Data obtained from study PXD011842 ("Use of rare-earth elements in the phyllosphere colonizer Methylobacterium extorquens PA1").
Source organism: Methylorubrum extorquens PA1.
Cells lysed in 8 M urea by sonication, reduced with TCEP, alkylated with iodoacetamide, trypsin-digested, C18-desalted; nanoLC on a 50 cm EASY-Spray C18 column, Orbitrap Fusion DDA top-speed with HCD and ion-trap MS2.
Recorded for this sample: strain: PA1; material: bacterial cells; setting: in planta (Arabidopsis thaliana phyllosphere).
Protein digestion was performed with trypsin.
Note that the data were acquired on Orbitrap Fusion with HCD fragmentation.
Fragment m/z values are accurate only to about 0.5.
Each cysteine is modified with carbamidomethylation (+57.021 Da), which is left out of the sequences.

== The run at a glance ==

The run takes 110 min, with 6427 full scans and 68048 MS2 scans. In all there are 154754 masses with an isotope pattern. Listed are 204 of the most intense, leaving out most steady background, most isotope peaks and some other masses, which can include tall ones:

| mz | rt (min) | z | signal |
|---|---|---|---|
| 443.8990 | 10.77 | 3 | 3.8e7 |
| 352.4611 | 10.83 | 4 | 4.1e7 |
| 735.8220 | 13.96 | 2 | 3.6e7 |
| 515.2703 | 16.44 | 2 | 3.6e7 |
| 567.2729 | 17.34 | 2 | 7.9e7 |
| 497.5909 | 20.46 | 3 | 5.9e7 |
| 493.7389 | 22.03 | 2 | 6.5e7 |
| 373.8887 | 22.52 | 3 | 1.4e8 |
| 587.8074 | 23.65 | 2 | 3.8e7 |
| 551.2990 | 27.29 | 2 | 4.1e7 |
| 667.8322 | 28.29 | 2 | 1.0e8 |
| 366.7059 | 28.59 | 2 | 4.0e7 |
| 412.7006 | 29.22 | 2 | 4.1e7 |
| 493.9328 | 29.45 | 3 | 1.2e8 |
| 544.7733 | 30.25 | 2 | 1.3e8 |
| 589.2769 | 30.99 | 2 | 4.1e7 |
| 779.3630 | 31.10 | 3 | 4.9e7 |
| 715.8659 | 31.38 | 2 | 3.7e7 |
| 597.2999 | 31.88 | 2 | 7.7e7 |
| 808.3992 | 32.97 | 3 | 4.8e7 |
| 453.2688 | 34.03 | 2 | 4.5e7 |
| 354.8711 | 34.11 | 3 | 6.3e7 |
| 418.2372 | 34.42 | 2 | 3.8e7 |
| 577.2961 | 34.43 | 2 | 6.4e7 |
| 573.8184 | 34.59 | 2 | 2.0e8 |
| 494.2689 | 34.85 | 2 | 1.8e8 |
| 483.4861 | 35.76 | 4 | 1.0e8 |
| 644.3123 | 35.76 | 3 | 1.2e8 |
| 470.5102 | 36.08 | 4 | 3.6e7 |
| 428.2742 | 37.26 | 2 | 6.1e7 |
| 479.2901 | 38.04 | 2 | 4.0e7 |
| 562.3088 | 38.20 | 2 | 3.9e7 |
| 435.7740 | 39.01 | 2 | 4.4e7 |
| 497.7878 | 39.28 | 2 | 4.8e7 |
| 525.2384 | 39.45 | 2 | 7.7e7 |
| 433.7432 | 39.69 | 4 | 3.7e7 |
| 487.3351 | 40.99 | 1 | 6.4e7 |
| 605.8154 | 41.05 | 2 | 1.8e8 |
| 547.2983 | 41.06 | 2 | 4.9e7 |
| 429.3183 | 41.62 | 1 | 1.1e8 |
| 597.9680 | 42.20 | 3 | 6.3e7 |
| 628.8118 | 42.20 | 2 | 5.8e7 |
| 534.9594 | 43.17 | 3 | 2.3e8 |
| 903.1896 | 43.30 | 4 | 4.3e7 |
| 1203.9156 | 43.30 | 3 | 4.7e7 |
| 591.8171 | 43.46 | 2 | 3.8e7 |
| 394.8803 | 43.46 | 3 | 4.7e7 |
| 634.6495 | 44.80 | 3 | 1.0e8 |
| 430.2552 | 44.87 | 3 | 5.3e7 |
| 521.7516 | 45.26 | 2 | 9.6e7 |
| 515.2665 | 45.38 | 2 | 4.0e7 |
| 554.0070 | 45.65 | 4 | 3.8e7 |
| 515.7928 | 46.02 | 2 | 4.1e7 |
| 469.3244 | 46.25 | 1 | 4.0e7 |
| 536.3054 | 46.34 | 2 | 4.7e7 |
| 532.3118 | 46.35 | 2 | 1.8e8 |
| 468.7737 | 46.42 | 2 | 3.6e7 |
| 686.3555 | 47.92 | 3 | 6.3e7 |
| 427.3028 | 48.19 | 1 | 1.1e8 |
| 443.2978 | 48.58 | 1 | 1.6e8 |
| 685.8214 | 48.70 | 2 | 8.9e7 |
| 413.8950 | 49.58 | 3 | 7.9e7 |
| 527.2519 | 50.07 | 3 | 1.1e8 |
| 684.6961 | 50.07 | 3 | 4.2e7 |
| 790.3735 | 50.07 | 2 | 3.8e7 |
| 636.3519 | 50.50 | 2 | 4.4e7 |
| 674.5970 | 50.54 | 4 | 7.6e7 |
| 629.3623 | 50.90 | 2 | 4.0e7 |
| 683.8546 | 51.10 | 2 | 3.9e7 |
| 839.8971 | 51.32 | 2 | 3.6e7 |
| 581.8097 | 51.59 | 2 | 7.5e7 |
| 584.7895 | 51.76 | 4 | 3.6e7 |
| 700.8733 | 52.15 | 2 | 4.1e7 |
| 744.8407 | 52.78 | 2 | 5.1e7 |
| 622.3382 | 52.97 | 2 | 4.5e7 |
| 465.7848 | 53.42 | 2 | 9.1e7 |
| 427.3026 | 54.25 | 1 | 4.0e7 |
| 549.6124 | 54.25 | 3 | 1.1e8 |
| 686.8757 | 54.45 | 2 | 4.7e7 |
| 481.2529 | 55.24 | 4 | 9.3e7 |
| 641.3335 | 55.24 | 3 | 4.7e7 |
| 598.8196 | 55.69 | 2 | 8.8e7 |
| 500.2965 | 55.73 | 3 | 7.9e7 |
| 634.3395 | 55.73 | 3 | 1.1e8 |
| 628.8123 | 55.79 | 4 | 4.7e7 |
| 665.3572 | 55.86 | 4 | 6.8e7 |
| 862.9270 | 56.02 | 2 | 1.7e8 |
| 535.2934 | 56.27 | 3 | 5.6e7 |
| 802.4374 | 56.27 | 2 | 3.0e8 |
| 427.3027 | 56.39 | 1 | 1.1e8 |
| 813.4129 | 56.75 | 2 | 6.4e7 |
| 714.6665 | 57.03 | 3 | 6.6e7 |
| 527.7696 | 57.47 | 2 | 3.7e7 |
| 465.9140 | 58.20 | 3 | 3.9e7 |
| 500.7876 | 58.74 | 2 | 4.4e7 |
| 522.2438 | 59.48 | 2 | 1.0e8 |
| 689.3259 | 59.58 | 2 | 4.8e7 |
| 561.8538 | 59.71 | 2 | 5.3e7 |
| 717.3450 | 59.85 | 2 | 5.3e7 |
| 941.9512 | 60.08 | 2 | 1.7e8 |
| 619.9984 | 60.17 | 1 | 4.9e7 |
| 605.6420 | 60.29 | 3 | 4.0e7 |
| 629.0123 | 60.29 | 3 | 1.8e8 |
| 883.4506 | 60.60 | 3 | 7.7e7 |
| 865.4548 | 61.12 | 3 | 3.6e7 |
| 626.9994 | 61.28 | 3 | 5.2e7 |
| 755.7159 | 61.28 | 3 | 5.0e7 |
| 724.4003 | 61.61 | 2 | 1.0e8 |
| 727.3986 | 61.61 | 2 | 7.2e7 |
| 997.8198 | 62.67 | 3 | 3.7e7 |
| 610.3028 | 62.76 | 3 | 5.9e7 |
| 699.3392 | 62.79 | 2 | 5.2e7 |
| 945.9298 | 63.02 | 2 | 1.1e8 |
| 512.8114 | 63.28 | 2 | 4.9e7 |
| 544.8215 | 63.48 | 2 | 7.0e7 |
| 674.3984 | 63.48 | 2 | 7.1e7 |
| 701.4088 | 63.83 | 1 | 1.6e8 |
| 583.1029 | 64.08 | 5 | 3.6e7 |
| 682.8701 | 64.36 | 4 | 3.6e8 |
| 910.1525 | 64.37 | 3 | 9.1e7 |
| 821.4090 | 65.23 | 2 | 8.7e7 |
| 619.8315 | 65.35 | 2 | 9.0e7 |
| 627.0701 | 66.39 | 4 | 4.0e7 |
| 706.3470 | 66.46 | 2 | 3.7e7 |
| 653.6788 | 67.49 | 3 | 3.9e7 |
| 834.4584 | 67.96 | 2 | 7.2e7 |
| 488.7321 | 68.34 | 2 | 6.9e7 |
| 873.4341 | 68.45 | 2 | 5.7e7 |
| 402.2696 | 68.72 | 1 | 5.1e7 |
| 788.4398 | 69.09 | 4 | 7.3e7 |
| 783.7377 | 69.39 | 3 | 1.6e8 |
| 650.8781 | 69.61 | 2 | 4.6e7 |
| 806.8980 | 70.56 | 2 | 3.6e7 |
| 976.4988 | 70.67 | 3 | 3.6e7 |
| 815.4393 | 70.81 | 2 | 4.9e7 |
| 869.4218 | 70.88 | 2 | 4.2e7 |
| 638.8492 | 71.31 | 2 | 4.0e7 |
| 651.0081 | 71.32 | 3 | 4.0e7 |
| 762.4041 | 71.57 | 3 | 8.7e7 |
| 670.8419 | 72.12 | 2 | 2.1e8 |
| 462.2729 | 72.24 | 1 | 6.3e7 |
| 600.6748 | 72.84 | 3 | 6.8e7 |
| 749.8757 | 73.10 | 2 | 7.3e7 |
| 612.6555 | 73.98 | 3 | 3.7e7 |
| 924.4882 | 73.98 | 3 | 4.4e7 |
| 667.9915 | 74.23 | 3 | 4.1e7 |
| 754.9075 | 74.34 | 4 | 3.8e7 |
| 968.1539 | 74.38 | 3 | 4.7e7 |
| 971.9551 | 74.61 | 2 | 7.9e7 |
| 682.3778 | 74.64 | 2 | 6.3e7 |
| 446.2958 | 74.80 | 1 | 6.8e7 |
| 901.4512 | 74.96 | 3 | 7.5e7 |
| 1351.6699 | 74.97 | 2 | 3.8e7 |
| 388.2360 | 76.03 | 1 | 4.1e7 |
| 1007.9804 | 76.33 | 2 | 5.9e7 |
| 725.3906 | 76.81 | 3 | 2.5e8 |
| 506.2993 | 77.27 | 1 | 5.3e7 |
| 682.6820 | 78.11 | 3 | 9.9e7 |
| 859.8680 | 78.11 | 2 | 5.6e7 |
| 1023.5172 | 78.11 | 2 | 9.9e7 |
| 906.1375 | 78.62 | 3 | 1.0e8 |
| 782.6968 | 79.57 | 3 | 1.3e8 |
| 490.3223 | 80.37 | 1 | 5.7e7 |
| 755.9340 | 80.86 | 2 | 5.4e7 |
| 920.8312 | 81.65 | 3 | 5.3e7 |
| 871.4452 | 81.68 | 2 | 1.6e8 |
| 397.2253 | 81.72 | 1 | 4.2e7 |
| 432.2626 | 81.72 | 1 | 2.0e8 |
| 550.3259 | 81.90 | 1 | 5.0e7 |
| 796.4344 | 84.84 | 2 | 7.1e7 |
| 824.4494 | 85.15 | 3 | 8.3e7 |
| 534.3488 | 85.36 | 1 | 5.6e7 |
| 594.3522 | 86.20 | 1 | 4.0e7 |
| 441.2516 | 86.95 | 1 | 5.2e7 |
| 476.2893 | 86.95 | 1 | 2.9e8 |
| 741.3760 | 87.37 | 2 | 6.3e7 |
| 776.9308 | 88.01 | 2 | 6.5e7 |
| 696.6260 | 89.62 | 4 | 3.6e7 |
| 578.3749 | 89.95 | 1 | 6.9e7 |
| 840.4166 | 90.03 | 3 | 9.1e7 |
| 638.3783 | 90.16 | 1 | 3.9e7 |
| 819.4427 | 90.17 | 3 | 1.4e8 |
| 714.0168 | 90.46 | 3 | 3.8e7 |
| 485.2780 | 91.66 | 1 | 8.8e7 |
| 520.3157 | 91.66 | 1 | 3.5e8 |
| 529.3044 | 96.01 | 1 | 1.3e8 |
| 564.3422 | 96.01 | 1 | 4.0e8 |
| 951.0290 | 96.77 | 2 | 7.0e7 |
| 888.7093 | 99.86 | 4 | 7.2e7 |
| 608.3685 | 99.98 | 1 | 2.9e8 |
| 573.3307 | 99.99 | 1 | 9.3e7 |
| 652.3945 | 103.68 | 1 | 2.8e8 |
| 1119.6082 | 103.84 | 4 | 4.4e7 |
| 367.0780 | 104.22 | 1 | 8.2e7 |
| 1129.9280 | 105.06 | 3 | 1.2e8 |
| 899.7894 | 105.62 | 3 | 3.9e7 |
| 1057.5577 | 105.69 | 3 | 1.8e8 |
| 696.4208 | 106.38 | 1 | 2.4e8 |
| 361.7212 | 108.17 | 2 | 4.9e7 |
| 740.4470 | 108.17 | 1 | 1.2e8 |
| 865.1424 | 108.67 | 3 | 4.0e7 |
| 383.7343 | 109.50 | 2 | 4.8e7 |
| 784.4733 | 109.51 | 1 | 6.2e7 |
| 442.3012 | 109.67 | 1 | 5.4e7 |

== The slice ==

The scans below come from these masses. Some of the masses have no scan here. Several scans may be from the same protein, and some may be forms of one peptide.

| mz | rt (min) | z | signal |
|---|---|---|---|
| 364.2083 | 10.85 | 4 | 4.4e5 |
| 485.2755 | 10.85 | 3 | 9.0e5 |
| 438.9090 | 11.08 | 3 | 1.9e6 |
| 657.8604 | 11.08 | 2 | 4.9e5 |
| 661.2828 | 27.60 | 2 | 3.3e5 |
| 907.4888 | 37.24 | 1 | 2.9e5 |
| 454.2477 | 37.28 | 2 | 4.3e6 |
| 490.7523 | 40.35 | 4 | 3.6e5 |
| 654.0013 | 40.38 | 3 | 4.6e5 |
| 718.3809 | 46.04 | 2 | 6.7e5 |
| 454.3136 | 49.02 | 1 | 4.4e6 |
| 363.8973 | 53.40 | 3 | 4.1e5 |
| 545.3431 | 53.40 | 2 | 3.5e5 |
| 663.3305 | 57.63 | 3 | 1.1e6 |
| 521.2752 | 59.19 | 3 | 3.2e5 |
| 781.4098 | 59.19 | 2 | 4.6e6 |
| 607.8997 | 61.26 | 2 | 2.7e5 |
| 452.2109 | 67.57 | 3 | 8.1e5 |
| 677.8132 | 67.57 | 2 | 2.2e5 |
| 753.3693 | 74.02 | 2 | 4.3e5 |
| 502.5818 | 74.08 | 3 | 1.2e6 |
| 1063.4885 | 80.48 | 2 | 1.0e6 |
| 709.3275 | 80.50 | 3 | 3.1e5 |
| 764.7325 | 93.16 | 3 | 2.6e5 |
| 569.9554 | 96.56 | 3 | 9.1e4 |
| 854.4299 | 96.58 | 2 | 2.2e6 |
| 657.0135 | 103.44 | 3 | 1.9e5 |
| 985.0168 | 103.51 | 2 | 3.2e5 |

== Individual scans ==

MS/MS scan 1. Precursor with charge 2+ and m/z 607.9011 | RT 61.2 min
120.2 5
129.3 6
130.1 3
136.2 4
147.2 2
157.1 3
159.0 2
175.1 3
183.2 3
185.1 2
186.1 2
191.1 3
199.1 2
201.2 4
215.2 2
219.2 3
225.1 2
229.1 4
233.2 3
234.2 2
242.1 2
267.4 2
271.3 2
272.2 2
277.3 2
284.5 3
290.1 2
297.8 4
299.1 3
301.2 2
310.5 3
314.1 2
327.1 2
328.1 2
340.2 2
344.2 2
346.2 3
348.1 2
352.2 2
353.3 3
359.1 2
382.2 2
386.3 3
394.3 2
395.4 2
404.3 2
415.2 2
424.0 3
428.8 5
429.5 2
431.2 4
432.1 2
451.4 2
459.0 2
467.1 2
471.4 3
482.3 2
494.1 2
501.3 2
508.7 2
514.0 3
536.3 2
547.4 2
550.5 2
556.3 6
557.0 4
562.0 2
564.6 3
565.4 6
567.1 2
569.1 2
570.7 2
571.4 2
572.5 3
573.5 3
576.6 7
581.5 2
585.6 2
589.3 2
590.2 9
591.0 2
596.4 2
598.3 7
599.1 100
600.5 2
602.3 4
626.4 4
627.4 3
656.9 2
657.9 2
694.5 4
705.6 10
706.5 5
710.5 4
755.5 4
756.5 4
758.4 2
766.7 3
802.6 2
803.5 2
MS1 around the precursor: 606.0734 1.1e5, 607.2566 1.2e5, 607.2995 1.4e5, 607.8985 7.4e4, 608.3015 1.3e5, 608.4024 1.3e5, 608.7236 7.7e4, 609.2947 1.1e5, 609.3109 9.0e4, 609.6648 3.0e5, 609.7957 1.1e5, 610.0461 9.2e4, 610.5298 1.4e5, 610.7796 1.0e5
Proposed peptide: no peptide assigned

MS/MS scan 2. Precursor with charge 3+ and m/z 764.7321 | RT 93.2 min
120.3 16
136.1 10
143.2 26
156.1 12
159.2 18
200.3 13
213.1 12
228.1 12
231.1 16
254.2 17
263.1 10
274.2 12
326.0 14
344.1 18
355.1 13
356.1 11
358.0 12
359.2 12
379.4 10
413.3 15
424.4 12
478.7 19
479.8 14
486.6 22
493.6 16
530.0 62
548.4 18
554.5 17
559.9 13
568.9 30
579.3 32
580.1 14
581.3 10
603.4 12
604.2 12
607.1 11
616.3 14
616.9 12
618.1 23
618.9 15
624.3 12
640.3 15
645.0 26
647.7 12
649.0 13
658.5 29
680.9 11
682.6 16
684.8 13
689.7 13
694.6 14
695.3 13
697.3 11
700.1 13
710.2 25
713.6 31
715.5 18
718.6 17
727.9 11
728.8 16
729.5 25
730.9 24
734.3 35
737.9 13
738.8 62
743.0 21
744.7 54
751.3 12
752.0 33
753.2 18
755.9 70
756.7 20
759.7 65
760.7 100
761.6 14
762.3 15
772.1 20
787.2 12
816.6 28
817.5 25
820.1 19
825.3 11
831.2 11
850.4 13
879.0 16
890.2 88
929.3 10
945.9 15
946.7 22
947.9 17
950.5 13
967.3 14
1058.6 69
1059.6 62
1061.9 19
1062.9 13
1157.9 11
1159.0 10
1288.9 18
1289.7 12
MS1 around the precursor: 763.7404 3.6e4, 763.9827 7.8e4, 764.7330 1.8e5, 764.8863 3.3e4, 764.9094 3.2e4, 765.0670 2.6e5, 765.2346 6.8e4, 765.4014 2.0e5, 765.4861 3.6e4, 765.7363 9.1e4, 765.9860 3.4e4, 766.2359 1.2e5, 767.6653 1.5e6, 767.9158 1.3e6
Proposed peptide: GLTELFDEVMVPTEKVTEVR
Estimated confidence: very high, 99%
Source protein: Transcription termination/antitermination protein NusG (nusG, A0A1S1P0P0, Methylorubrum extorquens)
Peaks accounted for:
274.2  y2
603.4  y5
1058.6  y9
530.0  y9^2
579.3  y10^2
1288.9  y11
645.0  y11^2
694.6  y12^2
816.6  y14^2
890.2  y15^2
946.7  y16^2
618.1  b11^2
254.2  b3-H2O
120.3  F immonium
1289.7  y11 isotope

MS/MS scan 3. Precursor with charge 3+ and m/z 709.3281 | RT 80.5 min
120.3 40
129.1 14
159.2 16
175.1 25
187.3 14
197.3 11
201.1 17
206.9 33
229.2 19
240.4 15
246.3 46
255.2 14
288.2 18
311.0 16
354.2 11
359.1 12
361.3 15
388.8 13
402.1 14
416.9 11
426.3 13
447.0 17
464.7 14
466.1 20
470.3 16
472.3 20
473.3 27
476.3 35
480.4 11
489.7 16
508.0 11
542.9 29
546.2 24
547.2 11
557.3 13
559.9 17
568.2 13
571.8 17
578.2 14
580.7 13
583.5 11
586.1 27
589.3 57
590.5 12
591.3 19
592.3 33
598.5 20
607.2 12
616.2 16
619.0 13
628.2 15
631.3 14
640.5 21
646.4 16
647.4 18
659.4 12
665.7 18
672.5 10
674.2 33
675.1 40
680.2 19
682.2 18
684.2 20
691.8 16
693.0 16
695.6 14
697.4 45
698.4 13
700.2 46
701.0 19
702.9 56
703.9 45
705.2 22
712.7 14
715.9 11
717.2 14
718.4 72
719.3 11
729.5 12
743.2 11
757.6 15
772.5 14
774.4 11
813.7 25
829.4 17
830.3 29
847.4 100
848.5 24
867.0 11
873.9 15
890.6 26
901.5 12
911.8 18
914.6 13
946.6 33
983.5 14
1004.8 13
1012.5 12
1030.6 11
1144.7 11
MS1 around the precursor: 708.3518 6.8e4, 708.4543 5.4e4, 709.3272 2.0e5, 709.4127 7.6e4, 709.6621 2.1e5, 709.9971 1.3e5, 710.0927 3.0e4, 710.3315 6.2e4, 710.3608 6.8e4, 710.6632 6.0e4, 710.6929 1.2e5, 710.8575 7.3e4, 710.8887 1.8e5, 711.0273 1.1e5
Proposed peptide: VSDGPFASFNGTVEEIDDAR
Estimated confidence: very high, 99%
Source protein: Transcription termination/antitermination protein NusG (nusG, A0A1S1P0P0, Methylorubrum extorquens)
Peaks accounted for:
175.1  y1
246.3  y2
361.3  y3
476.3  y4
589.3  y5
718.4  y6
847.4  y7
946.6  y8
187.3  b2
359.1  b4
674.2  b7
640.5  b13^2
159.2  a2
120.3  F immonium
719.3  y6 isotope
848.5  y7 isotope

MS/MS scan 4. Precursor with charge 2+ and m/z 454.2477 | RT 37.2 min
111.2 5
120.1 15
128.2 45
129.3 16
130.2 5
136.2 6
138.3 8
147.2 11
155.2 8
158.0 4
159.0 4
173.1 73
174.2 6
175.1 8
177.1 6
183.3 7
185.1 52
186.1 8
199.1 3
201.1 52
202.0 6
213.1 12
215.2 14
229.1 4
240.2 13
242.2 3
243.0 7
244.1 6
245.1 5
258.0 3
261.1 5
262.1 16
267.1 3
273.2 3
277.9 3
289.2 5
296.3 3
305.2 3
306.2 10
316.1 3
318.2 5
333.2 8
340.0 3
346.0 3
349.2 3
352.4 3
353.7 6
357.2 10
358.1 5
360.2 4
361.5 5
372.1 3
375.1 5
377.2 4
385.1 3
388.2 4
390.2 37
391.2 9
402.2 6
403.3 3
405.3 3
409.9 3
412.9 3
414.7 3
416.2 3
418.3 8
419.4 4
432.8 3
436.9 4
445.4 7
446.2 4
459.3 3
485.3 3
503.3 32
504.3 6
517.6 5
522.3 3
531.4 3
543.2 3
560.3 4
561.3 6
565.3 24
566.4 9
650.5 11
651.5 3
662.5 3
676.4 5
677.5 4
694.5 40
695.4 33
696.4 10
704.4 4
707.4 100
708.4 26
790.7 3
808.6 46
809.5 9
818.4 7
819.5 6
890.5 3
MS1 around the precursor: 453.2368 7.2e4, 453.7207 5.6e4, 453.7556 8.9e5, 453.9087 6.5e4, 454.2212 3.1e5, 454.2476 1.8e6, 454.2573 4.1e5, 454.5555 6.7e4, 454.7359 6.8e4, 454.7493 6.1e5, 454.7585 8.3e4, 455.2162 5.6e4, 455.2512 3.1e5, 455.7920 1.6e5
Proposed peptide: VTGFLGADK
Estimated confidence: very high, 99%
Source protein: Transcription termination/antitermination protein NusG (nusG, A0A1S1P0P0, Methylorubrum extorquens)
Peaks accounted for:
147.2  y1
262.1  y2
333.2  y3
390.2  y4
503.3  y5
650.5  y6
707.4  y7
808.6  y8
201.1  b2
405.3  b4
485.3  y5-H2O
240.2  b3-H2O
173.1  a2
120.1  F immonium
391.2  y4 isotope
504.3  y5 isotope
651.5  y6 isotope
708.4  y7 isotope
809.5  y8 isotope

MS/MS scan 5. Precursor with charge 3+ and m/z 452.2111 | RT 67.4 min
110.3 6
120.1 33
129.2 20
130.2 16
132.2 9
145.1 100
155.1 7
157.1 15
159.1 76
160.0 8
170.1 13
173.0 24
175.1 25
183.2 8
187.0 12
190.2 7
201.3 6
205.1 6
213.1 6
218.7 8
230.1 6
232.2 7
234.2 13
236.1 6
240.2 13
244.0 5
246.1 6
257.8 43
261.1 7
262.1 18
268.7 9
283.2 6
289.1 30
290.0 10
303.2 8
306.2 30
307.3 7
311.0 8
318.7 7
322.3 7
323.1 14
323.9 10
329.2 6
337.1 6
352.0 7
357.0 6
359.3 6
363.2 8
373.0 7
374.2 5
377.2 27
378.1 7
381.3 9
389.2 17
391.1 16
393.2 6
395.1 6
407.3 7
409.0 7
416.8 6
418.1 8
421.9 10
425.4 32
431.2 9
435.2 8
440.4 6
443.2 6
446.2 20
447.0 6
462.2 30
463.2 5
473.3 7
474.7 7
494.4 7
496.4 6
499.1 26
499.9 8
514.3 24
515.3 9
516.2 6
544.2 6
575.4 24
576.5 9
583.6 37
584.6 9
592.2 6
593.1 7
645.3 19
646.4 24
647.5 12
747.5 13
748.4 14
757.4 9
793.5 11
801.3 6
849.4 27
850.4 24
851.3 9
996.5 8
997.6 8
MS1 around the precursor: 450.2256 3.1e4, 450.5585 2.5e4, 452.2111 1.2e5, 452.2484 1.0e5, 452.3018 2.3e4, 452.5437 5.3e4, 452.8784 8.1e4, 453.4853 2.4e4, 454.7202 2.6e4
Proposed peptide: TAWFGFMHAMR
Estimated confidence: very high, 99%
Source protein: Uncharacterized protein (TK0001_2632, A0A1P8QSJ0, Methylorubrum extorquens)
Peaks accounted for:
175.1  y1
306.2  y2
377.2  y3
514.3  y4
257.8  y4^2
645.3  y5
323.1  y5^2
849.4  y7
425.4  y7^2
996.5  y8
499.1  y8^2
173.0  b2
157.1  y1-H2O
289.1  y2-NH3
155.1  b2-H2O
145.1  a2
446.2  prec-H2O^3
120.1  F immonium
159.1  W immonium
378.1  y3 isotope
515.3  y4 isotope

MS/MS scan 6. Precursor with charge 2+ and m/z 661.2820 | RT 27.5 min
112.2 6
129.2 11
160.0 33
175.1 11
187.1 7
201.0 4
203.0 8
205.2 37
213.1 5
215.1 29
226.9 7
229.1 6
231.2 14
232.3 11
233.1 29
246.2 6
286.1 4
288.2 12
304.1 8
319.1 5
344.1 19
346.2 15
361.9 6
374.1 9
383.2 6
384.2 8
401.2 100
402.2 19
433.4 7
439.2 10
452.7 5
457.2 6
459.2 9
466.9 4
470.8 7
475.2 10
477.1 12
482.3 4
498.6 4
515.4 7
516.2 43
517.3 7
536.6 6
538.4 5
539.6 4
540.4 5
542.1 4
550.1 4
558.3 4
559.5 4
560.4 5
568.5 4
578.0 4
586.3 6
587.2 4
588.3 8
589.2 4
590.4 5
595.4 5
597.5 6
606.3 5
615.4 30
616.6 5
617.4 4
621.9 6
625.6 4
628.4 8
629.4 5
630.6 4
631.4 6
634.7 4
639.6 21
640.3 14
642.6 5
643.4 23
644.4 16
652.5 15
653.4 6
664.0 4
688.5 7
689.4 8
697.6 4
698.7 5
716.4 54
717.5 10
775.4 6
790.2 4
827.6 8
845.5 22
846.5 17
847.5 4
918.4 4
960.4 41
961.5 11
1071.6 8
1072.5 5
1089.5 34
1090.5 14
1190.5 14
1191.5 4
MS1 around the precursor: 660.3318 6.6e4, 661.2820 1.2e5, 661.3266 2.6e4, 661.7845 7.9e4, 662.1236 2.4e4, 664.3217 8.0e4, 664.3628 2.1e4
Proposed peptide: MTEDETVDPER
Estimated confidence: very high, 99%
Source protein: Uncharacterized protein (TK0001_2632, A0A1P8QSJ0, Methylorubrum extorquens)
Peaks accounted for:
175.1  y1
304.1  y2
401.2  y3
516.2  y4
615.4  y5
716.4  y6
845.5  y7
960.4  y8
1089.5  y9
1190.5  y10
233.1  b2
477.1  b4
606.3  b5
383.2  y3-H2O
384.2  y3-NH3
215.1  b2-H2O
344.1  b3-H2O
459.2  b4-H2O
588.3  b5-H2O
205.2  a2
652.5  prec-H2O^2
402.2  y3 isotope
517.3  y4 isotope
717.5  y6 isotope
961.5  y8 isotope
1090.5  y9 isotope
1191.5  y10 isotope

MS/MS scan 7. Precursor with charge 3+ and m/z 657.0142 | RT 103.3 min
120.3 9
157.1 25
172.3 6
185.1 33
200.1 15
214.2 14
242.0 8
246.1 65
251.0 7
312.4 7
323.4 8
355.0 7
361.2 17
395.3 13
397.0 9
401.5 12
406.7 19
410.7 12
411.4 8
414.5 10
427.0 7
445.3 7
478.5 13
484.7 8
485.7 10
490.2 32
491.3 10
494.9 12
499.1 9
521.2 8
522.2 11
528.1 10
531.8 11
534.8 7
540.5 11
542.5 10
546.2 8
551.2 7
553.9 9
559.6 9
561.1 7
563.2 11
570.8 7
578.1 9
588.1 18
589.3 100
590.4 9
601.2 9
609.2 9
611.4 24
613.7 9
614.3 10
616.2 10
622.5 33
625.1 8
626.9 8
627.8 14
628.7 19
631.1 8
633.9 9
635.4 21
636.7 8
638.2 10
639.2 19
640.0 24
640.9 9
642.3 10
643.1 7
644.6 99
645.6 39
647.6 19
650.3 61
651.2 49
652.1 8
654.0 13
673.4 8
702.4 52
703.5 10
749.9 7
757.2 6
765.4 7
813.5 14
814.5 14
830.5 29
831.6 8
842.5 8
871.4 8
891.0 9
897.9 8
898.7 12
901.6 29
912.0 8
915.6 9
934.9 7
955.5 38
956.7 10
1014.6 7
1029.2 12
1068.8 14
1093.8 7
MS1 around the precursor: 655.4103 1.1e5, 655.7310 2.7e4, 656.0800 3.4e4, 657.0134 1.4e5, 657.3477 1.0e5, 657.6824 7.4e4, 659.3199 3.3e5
Proposed peptide: ALLGEEVDAGLAQLVEDAR
Estimated confidence: very high, 99%
Source protein: Uncharacterized protein (TK0001_2632, A0A1P8QSJ0, Methylorubrum extorquens)
Peaks accounted for:
246.1  y2
361.2  y3
490.2  y4
589.3  y5
702.4  y6
830.5  y7
901.6  y8
1014.6  y9
185.1  b2
955.5  b10
478.5  b10^2
534.8  b11^2
813.5  y7-NH3
491.3  y4 isotope
590.4  y5 isotope
703.5  y6 isotope
831.6  y7 isotope
956.7  b10 isotope

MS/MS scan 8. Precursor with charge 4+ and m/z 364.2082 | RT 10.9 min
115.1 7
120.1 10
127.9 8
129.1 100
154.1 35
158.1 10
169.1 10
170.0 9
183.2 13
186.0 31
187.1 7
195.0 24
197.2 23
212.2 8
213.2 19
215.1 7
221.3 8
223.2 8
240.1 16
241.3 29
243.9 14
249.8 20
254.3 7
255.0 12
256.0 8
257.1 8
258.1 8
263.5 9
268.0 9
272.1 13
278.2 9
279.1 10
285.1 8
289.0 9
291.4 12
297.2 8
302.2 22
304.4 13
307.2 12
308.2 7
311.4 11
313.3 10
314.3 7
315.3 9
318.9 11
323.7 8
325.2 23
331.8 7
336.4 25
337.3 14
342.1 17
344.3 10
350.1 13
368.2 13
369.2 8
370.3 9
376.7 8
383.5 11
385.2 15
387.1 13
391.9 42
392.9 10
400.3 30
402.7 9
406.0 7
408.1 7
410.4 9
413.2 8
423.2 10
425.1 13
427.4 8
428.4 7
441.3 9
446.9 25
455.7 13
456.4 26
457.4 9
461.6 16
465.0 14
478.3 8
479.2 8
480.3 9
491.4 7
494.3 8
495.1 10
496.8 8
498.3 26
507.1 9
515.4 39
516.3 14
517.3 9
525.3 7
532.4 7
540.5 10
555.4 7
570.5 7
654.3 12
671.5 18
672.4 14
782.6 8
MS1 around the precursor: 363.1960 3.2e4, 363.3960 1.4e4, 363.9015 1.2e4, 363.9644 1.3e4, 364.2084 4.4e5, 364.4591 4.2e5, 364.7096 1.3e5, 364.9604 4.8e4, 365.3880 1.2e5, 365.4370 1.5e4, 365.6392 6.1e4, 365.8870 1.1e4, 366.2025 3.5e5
Proposed peptide: IKGQVQEGVDRPK
Estimated confidence: very high, 98%
Source protein: Transcription termination/antitermination protein NusG (nusG, A0A1S1P0P0, Methylorubrum extorquens)
Peaks accounted for:
400.3  y3
515.4  y4
671.5  y6
336.4  y6^2
465.0  y8^2
427.4  b4
129.1  y1-H2O
391.9  y7-H2O^2 or b7^2
516.3  y4 isotope

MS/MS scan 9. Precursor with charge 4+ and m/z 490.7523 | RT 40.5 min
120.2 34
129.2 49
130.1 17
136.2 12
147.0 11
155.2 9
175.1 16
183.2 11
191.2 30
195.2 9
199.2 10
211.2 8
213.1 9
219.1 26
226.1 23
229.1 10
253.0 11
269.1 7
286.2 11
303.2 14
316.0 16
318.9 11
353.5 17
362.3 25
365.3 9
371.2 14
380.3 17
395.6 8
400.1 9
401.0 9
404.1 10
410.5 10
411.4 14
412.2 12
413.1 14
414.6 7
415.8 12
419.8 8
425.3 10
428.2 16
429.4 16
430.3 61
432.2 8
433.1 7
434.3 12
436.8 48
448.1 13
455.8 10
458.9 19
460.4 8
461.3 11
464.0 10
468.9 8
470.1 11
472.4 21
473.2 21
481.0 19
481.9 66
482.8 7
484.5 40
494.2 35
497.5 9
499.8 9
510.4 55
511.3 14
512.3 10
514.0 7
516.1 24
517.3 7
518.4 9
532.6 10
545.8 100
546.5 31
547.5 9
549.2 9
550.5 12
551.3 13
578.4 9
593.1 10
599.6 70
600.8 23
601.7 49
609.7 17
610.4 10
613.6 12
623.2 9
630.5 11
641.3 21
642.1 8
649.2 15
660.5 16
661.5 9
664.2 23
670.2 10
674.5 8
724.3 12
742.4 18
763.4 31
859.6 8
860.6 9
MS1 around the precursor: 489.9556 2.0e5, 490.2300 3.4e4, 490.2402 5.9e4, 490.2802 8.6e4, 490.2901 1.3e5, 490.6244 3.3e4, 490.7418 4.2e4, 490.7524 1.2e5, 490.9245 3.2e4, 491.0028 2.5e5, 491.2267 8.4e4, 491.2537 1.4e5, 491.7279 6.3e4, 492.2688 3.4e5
Proposed peptide: ERPEETQAFIEAERVR
Estimated confidence: very high, 99%
Source protein: Uncharacterized protein (TK0001_2632, A0A1P8QSJ0, Methylorubrum extorquens)
Peaks accounted for:
175.1  y1
430.3  y3
630.5  y5
436.8  y7^2
510.4  y8^2
545.8  y9^2
660.5  y11^2
286.2  b2
641.3  b5
601.7  b10^2
269.1  b2-NH3
494.2  b4-H2O
742.4  b6 or y6-NH3
120.2  F immonium
642.1  b5 isotope

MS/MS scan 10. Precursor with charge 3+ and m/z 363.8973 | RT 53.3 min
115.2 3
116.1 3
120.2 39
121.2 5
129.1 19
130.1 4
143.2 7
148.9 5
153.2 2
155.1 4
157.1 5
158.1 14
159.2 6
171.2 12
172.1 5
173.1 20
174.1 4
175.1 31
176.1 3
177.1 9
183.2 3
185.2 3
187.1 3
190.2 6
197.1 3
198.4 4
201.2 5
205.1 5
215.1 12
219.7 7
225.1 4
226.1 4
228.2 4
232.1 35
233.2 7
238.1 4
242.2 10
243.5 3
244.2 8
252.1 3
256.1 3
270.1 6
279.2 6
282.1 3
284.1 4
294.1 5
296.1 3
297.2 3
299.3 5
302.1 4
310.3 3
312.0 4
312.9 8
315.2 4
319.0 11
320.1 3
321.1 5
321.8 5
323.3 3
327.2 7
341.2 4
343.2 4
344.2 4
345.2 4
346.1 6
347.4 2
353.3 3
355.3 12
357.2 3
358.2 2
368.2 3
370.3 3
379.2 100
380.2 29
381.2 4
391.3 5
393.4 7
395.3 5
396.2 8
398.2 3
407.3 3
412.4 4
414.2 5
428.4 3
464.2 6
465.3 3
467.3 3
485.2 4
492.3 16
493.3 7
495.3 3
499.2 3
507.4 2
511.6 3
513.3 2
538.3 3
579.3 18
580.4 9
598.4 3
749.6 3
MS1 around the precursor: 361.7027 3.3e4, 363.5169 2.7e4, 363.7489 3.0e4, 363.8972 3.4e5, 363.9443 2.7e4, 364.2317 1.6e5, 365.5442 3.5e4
Proposed peptide: LKVAVSIFGR
Estimated confidence: very high, 99%
Source protein: Transcription termination/antitermination protein NusG (nusG, A0A1S1P0P0, Methylorubrum extorquens)
Peaks accounted for:
175.1  y1
232.1  y2
379.2  y3
492.3  y4
579.3  y5
242.2  b2
341.2  b3
171.2  b3^2
412.4  b4
598.4  b6
158.1  y1-NH3
215.1  y2-NH3
120.2  F immonium
380.2  y3 isotope
493.3  y4 isotope

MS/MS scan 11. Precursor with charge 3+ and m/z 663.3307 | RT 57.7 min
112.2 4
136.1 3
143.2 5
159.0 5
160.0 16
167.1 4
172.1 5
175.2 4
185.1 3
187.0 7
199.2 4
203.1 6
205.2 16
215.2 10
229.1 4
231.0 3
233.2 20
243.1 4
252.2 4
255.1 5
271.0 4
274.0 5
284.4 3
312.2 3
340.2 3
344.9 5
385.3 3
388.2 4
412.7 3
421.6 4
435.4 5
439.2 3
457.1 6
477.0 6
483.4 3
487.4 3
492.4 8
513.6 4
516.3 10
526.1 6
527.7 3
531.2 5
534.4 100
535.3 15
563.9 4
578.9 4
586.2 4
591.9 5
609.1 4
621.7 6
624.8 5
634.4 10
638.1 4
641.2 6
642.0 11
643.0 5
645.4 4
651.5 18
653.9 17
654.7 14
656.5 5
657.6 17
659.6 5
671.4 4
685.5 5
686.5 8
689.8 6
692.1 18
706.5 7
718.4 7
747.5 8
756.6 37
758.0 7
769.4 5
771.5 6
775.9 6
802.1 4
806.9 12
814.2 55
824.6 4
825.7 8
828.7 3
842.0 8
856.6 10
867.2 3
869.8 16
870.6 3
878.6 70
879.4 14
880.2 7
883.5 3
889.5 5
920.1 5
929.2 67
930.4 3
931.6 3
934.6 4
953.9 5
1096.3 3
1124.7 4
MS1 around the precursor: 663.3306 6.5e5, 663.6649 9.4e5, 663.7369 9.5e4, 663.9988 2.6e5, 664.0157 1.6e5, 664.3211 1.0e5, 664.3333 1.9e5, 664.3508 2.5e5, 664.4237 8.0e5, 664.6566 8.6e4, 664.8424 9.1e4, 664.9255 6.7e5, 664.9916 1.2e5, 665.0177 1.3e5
Proposed peptide: MTEDETVDPERAVAVGLR
Estimated confidence: very high, 99%
Source protein: Uncharacterized protein (TK0001_2632, A0A1P8QSJ0, Methylorubrum extorquens)
Peaks accounted for:
175.2  y1
685.5  y7
534.4  y10^2
692.1  y13^2
756.6  y14^2
814.2  y15^2
878.6  y16^2
929.2  y17^2
233.2  b2
747.5  y14-H2O^2
215.2  b2-H2O
205.2  a2
869.8  y16-H2O^2 or y16-NH3^2
657.6  prec-H2O^3

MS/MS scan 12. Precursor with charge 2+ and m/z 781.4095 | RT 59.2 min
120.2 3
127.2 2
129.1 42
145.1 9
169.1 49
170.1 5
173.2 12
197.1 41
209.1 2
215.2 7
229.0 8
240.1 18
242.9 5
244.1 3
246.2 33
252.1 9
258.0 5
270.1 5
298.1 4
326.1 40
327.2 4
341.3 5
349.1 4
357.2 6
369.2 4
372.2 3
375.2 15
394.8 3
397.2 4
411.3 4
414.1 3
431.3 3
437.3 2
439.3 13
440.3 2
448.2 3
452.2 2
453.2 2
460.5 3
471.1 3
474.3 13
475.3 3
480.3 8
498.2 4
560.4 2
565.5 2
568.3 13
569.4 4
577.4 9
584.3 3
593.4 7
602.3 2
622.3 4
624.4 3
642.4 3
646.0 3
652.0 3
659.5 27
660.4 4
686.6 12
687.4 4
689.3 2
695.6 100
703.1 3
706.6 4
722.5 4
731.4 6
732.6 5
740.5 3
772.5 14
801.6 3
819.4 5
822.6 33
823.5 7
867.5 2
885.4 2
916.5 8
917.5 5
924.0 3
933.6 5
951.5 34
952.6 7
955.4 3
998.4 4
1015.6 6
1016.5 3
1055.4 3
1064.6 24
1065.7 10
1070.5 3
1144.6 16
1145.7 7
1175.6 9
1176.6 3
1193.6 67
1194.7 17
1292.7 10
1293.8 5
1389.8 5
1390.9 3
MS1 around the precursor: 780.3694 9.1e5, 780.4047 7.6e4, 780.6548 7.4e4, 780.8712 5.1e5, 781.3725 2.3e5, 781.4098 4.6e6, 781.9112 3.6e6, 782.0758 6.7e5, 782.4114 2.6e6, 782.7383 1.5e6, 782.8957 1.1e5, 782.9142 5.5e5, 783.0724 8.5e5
Proposed peptide: ATPVELEYGQVEKV
Estimated confidence: very high, 99%
Source protein: Transcription termination/antitermination protein NusG (nusG, A0A1S1P0P0, Methylorubrum extorquens)
Peaks accounted for:
246.2  y2
375.2  y3
474.3  y4
602.3  y5
659.5  y6
822.6  y7
951.5  y8
1064.6  y9
1193.6  y10
1292.7  y11
1389.8  y12
695.6  y12^2
173.2  b2
270.1  b3
369.2  b4
498.2  b5
740.5  b7
357.2  y3-H2O
584.3  y5-H2O
642.4  y6-NH3
1175.6  y10-H2O
686.6  y12-H2O^2
252.1  b3-H2O
480.3  b5-H2O
593.4  b6-H2O
722.5  b7-H2O
885.4  b8-H2O
1070.5  b10-H2O
145.1  a2
341.3  a4
772.5  prec-H2O^2
475.3  y4 isotope
660.4  y6 isotope
823.5  y7 isotope
952.6  y8 isotope
1065.7  y9 isotope
1194.7  y10 isotope
1293.8  y11 isotope
1390.9  y12 isotope

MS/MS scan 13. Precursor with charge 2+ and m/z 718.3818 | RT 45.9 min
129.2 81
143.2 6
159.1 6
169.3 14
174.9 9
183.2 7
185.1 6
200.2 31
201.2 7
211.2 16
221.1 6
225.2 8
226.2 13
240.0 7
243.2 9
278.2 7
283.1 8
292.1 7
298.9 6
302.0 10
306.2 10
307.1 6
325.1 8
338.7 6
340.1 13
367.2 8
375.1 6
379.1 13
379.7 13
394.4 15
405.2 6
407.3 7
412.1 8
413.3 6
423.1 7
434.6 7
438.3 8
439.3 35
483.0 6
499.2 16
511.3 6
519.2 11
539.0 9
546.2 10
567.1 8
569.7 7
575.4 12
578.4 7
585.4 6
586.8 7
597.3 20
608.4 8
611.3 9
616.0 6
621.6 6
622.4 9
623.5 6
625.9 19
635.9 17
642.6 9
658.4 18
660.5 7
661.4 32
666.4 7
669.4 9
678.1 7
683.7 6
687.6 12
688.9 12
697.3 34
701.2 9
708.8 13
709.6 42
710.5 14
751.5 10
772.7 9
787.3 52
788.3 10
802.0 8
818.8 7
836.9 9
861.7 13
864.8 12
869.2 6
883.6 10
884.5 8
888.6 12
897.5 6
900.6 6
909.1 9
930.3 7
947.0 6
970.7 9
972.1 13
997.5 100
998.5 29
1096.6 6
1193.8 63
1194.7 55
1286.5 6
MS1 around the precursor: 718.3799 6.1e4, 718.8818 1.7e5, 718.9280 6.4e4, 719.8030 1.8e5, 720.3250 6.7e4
Proposed peptide: [Carbamyl]-AKPVPIPDAEAER
Estimated confidence: high, 85%
Source protein: Transcription termination/antitermination protein NusG (nusG, A0A1S1P0P0, Methylorubrum extorquens)
Peaks accounted for:
174.9  y1
375.1  y3
575.4  y5
787.3  y7
394.4  y7^2
900.6  y8
997.5  y9
499.2  y9^2
1096.6  y10
1193.8  y11
597.3  y11^2
661.4  y12^2
243.2  b2
340.1  b3
439.3  b4
861.7  b8
225.2  b2-H2O
226.2  b2-NH3
519.2  b5-NH3
709.6  prec-H2O^2
788.3  y7 isotope
998.5  y9 isotope
1194.7  y11 isotope

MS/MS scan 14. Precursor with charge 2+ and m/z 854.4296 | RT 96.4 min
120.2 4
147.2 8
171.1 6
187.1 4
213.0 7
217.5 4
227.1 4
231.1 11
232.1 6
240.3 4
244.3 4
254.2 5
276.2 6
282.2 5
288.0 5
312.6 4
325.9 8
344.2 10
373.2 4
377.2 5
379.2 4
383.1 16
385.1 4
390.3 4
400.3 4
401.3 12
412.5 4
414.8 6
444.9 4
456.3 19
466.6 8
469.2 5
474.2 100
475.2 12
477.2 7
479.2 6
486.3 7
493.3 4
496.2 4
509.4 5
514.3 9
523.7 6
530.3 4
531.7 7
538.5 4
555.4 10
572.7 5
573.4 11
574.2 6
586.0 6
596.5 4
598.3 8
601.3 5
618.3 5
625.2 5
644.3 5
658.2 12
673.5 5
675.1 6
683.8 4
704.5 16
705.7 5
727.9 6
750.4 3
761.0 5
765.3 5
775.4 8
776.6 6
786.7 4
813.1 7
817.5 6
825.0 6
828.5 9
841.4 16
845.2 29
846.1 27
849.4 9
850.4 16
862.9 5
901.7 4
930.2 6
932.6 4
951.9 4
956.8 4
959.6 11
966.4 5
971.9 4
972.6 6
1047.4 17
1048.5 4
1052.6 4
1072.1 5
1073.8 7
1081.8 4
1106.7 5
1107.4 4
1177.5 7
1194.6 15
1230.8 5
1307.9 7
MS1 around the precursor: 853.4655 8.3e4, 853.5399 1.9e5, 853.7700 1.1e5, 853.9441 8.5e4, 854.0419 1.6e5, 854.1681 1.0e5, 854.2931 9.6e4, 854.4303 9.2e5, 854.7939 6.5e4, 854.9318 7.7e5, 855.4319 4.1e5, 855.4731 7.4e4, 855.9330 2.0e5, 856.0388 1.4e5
Proposed peptide: GLTELFDEVMVPTEK
Estimated confidence: very high, 99%
Source protein: Transcription termination/antitermination protein NusG (nusG, A0A1S1P0P0, Methylorubrum extorquens)
Peaks accounted for:
147.2  y1
276.2  y2
377.2  y3
474.2  y4
573.4  y5
704.5  y6
1047.4  y9
1194.6  y10
171.1  b2
401.3  b4
514.3  b5
456.3  y4-H2O
555.4  y5-H2O
1177.5  y10-NH3
254.2  b3-H2O
383.1  b4-H2O
244.3  a3
373.2  a4
486.3  a5
120.2  F immonium
475.2  y4 isotope
1048.5  y9 isotope

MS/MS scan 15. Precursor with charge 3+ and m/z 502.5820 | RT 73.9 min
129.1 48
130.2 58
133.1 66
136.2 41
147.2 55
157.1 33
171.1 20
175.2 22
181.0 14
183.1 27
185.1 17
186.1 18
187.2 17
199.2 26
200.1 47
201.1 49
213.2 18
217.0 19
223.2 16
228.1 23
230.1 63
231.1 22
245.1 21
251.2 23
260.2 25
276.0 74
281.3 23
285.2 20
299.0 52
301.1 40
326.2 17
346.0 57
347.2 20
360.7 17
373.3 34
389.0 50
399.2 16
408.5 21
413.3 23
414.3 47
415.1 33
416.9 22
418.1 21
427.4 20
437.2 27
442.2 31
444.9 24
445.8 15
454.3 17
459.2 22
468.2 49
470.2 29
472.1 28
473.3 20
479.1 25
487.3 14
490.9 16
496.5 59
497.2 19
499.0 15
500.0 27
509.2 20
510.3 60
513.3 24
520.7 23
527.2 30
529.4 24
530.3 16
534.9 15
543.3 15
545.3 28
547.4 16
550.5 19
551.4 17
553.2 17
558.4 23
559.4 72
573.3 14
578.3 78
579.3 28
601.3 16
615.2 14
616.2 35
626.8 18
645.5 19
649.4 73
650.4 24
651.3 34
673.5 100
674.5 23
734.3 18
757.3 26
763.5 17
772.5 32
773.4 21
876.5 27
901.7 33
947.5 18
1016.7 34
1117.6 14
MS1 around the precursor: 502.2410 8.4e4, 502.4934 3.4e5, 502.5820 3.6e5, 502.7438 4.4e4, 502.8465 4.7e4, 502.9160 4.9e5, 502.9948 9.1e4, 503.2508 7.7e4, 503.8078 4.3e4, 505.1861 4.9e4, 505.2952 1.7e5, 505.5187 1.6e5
Proposed peptide: CDLTDEVYHLIK
Estimated confidence: very high, 99%
Source protein: Transcription termination/antitermination protein NusG (nusG, A0A1S1P0P0, Methylorubrum extorquens)
Peaks accounted for:
147.2  y1
260.2  y2
373.3  y3
510.3  y4
772.5  y6
901.7  y7
1016.7  y8
1117.6  y9
559.4  y9^2
616.2  y10^2
276.0  b2
389.0  b3
734.3  b6
499.0  b8^2
129.1  y1-H2O
472.1  b4-H2O
133.1  a1
673.5  y5 or y11^2
136.2  Y immonium

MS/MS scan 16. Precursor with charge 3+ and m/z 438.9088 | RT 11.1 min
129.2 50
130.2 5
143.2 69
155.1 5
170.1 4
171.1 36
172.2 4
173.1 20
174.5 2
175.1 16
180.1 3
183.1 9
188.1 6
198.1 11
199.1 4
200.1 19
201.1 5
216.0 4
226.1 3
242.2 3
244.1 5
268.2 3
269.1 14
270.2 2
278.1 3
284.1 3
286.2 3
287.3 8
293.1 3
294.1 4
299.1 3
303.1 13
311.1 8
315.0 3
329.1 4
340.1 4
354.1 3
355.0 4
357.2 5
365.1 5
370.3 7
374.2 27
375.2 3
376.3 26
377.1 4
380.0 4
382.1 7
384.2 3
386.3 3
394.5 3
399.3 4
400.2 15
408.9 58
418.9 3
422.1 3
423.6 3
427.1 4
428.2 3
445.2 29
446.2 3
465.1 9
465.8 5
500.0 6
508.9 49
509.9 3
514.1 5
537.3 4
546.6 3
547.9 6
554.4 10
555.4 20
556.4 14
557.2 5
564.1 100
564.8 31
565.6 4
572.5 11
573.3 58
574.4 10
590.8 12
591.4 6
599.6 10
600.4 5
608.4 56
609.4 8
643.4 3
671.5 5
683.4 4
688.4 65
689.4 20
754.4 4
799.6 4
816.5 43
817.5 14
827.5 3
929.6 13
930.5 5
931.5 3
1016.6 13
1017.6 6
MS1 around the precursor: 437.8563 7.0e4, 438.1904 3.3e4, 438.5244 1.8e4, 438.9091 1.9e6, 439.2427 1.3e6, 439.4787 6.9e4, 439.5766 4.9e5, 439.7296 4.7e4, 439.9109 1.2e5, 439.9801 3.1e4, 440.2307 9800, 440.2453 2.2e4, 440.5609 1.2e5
Proposed peptide: VAQSIKDQAAQR
Estimated confidence: very high, 99%
Source protein: Transcription termination/antitermination protein NusG (nusG, A0A1S1P0P0, Methylorubrum extorquens)
Peaks accounted for:
175.1  y1
303.1  y2
374.2  y3
445.2  y4
573.3  y5
688.4  y6
816.5  y7
408.9  y7^2
929.6  y8
465.1  y8^2
1016.6  y9
508.9  y9^2
608.4  y11^2
171.1  b2
299.1  b3
386.3  b4
286.2  y2-NH3
357.2  y3-NH3
555.4  y5-H2O
143.2  a2
375.2  y3 isotope
446.2  y4 isotope
574.4  y5 isotope
689.4  y6 isotope
817.5  y7 isotope
930.5  y8 isotope
1017.6  y9 isotope

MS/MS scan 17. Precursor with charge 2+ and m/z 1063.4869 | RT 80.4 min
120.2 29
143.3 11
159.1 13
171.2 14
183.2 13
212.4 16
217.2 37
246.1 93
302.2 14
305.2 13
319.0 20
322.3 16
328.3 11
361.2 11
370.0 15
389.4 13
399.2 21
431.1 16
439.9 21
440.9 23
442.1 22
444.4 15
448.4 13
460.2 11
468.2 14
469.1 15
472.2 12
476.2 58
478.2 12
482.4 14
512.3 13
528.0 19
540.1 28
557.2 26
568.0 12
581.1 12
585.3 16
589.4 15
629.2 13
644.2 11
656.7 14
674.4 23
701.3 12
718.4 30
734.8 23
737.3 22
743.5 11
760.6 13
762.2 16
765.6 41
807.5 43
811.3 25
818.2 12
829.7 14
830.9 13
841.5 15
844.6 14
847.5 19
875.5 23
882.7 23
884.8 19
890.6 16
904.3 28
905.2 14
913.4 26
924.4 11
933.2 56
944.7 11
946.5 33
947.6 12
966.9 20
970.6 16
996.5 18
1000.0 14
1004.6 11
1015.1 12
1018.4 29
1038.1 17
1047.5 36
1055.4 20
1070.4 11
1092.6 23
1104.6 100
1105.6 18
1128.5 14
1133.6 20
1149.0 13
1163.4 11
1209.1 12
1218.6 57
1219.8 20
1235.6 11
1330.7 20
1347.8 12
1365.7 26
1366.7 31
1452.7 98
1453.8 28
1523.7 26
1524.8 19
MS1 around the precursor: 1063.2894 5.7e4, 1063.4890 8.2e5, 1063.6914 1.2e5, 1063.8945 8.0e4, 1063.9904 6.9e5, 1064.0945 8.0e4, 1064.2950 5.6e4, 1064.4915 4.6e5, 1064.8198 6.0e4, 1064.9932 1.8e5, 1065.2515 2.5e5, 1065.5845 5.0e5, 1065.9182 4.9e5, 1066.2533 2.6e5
The same neutral mass as scan 3, in a different charge state and at about the same time. Recurring here: scan 3's y2, y3, y4, y5, y6, y7 and y8.
Proposed peptide: VSDGPFASFNGTVEEIDDAR
Estimated confidence: very high, 99%
Source protein: Transcription termination/antitermination protein NusG (nusG, A0A1S1P0P0, Methylorubrum extorquens)
Peaks accounted for:
246.1  y2
361.2  y3
476.2  y4
589.4  y5
718.4  y6
847.5  y7
946.5  y8
1047.5  y9
1104.6  y10
1218.6  y11
1365.7  y12
1452.7  y13
1523.7  y14
970.6  y18^2
302.2  b3
701.3  y6-NH3
585.3  b6-H2O
1004.6  b10-H2O
159.1  a2
674.4  b7 or y12-H2O^2
120.2  F immonium
947.6  y8 isotope
1105.6  y10 isotope
1453.8  y13 isotope
1524.8  y14 isotope

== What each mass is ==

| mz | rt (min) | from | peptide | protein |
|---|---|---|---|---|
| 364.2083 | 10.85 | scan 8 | IKGQVQEGVDRPK | nusG |
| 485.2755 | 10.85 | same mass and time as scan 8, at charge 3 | IKGQVQEGVDRPK | nusG |
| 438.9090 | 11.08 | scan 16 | VAQSIKDQAAQR | nusG |
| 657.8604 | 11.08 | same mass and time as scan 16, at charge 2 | VAQSIKDQAAQR | nusG |
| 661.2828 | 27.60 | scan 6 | MTEDETVDPER | Uncharacterized protein (A0A1P8QSJ0) |
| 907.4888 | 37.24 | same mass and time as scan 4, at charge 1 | VTGFLGADK | nusG |
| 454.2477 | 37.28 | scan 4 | VTGFLGADK | nusG |
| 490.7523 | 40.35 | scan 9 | ERPEETQAFIEAERVR | Uncharacterized protein (A0A1P8QSJ0) |
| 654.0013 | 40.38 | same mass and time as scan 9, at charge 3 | ERPEETQAFIEAERVR | Uncharacterized protein (A0A1P8QSJ0) |
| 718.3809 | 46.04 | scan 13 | [Carbamyl]-AKPVPIPDAEAER | nusG |
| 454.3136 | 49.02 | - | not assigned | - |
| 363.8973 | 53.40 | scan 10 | LKVAVSIFGR | nusG |
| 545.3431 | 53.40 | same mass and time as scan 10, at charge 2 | LKVAVSIFGR | nusG |
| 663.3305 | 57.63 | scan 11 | MTEDETVDPERAVAVGLR | Uncharacterized protein (A0A1P8QSJ0) |
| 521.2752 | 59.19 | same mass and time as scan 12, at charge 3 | ATPVELEYGQVEKV | nusG |
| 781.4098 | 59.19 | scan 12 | ATPVELEYGQVEKV | nusG |
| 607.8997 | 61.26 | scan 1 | not assigned | - |
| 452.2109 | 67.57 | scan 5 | TAWFGFMHAMR | Uncharacterized protein (A0A1P8QSJ0) |
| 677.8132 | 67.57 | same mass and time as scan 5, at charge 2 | TAWFGFMHAMR | Uncharacterized protein (A0A1P8QSJ0) |
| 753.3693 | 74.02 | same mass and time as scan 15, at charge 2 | CDLTDEVYHLIK | nusG |
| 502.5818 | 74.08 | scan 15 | CDLTDEVYHLIK | nusG |
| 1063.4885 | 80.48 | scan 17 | VSDGPFASFNGTVEEIDDAR | nusG |
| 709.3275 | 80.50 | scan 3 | VSDGPFASFNGTVEEIDDAR | nusG |
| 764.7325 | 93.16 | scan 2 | GLTELFDEVMVPTEKVTEVR | nusG |
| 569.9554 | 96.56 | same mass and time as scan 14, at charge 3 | GLTELFDEVMVPTEK | nusG |
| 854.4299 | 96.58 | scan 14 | GLTELFDEVMVPTEK | nusG |
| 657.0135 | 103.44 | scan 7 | ALLGEEVDAGLAQLVEDAR | Uncharacterized protein (A0A1P8QSJ0) |
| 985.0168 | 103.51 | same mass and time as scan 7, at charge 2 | ALLGEEVDAGLAQLVEDAR | Uncharacterized protein (A0A1P8QSJ0) |

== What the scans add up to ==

- Scans 2, 3, 4, 8, 10, 12, 13, 14, 15, 16 and 17: 10 peptides of Transcription termination/antitermination protein NusG (nusG, A0A1S1P0P0, Methylorubrum extorquens). These scans cover residues 18-49, 69-80, 85-119, 132-151 and 154-177 of its 177 residues.
- Scans 5, 6, 7, 9 and 11: 5 peptides of Uncharacterized protein (TK0001_2632, A0A1P8QSJ0, Methylorubrum extorquens). These scans cover residues 1-18, 27-53 and 73-91 of its 101 residues.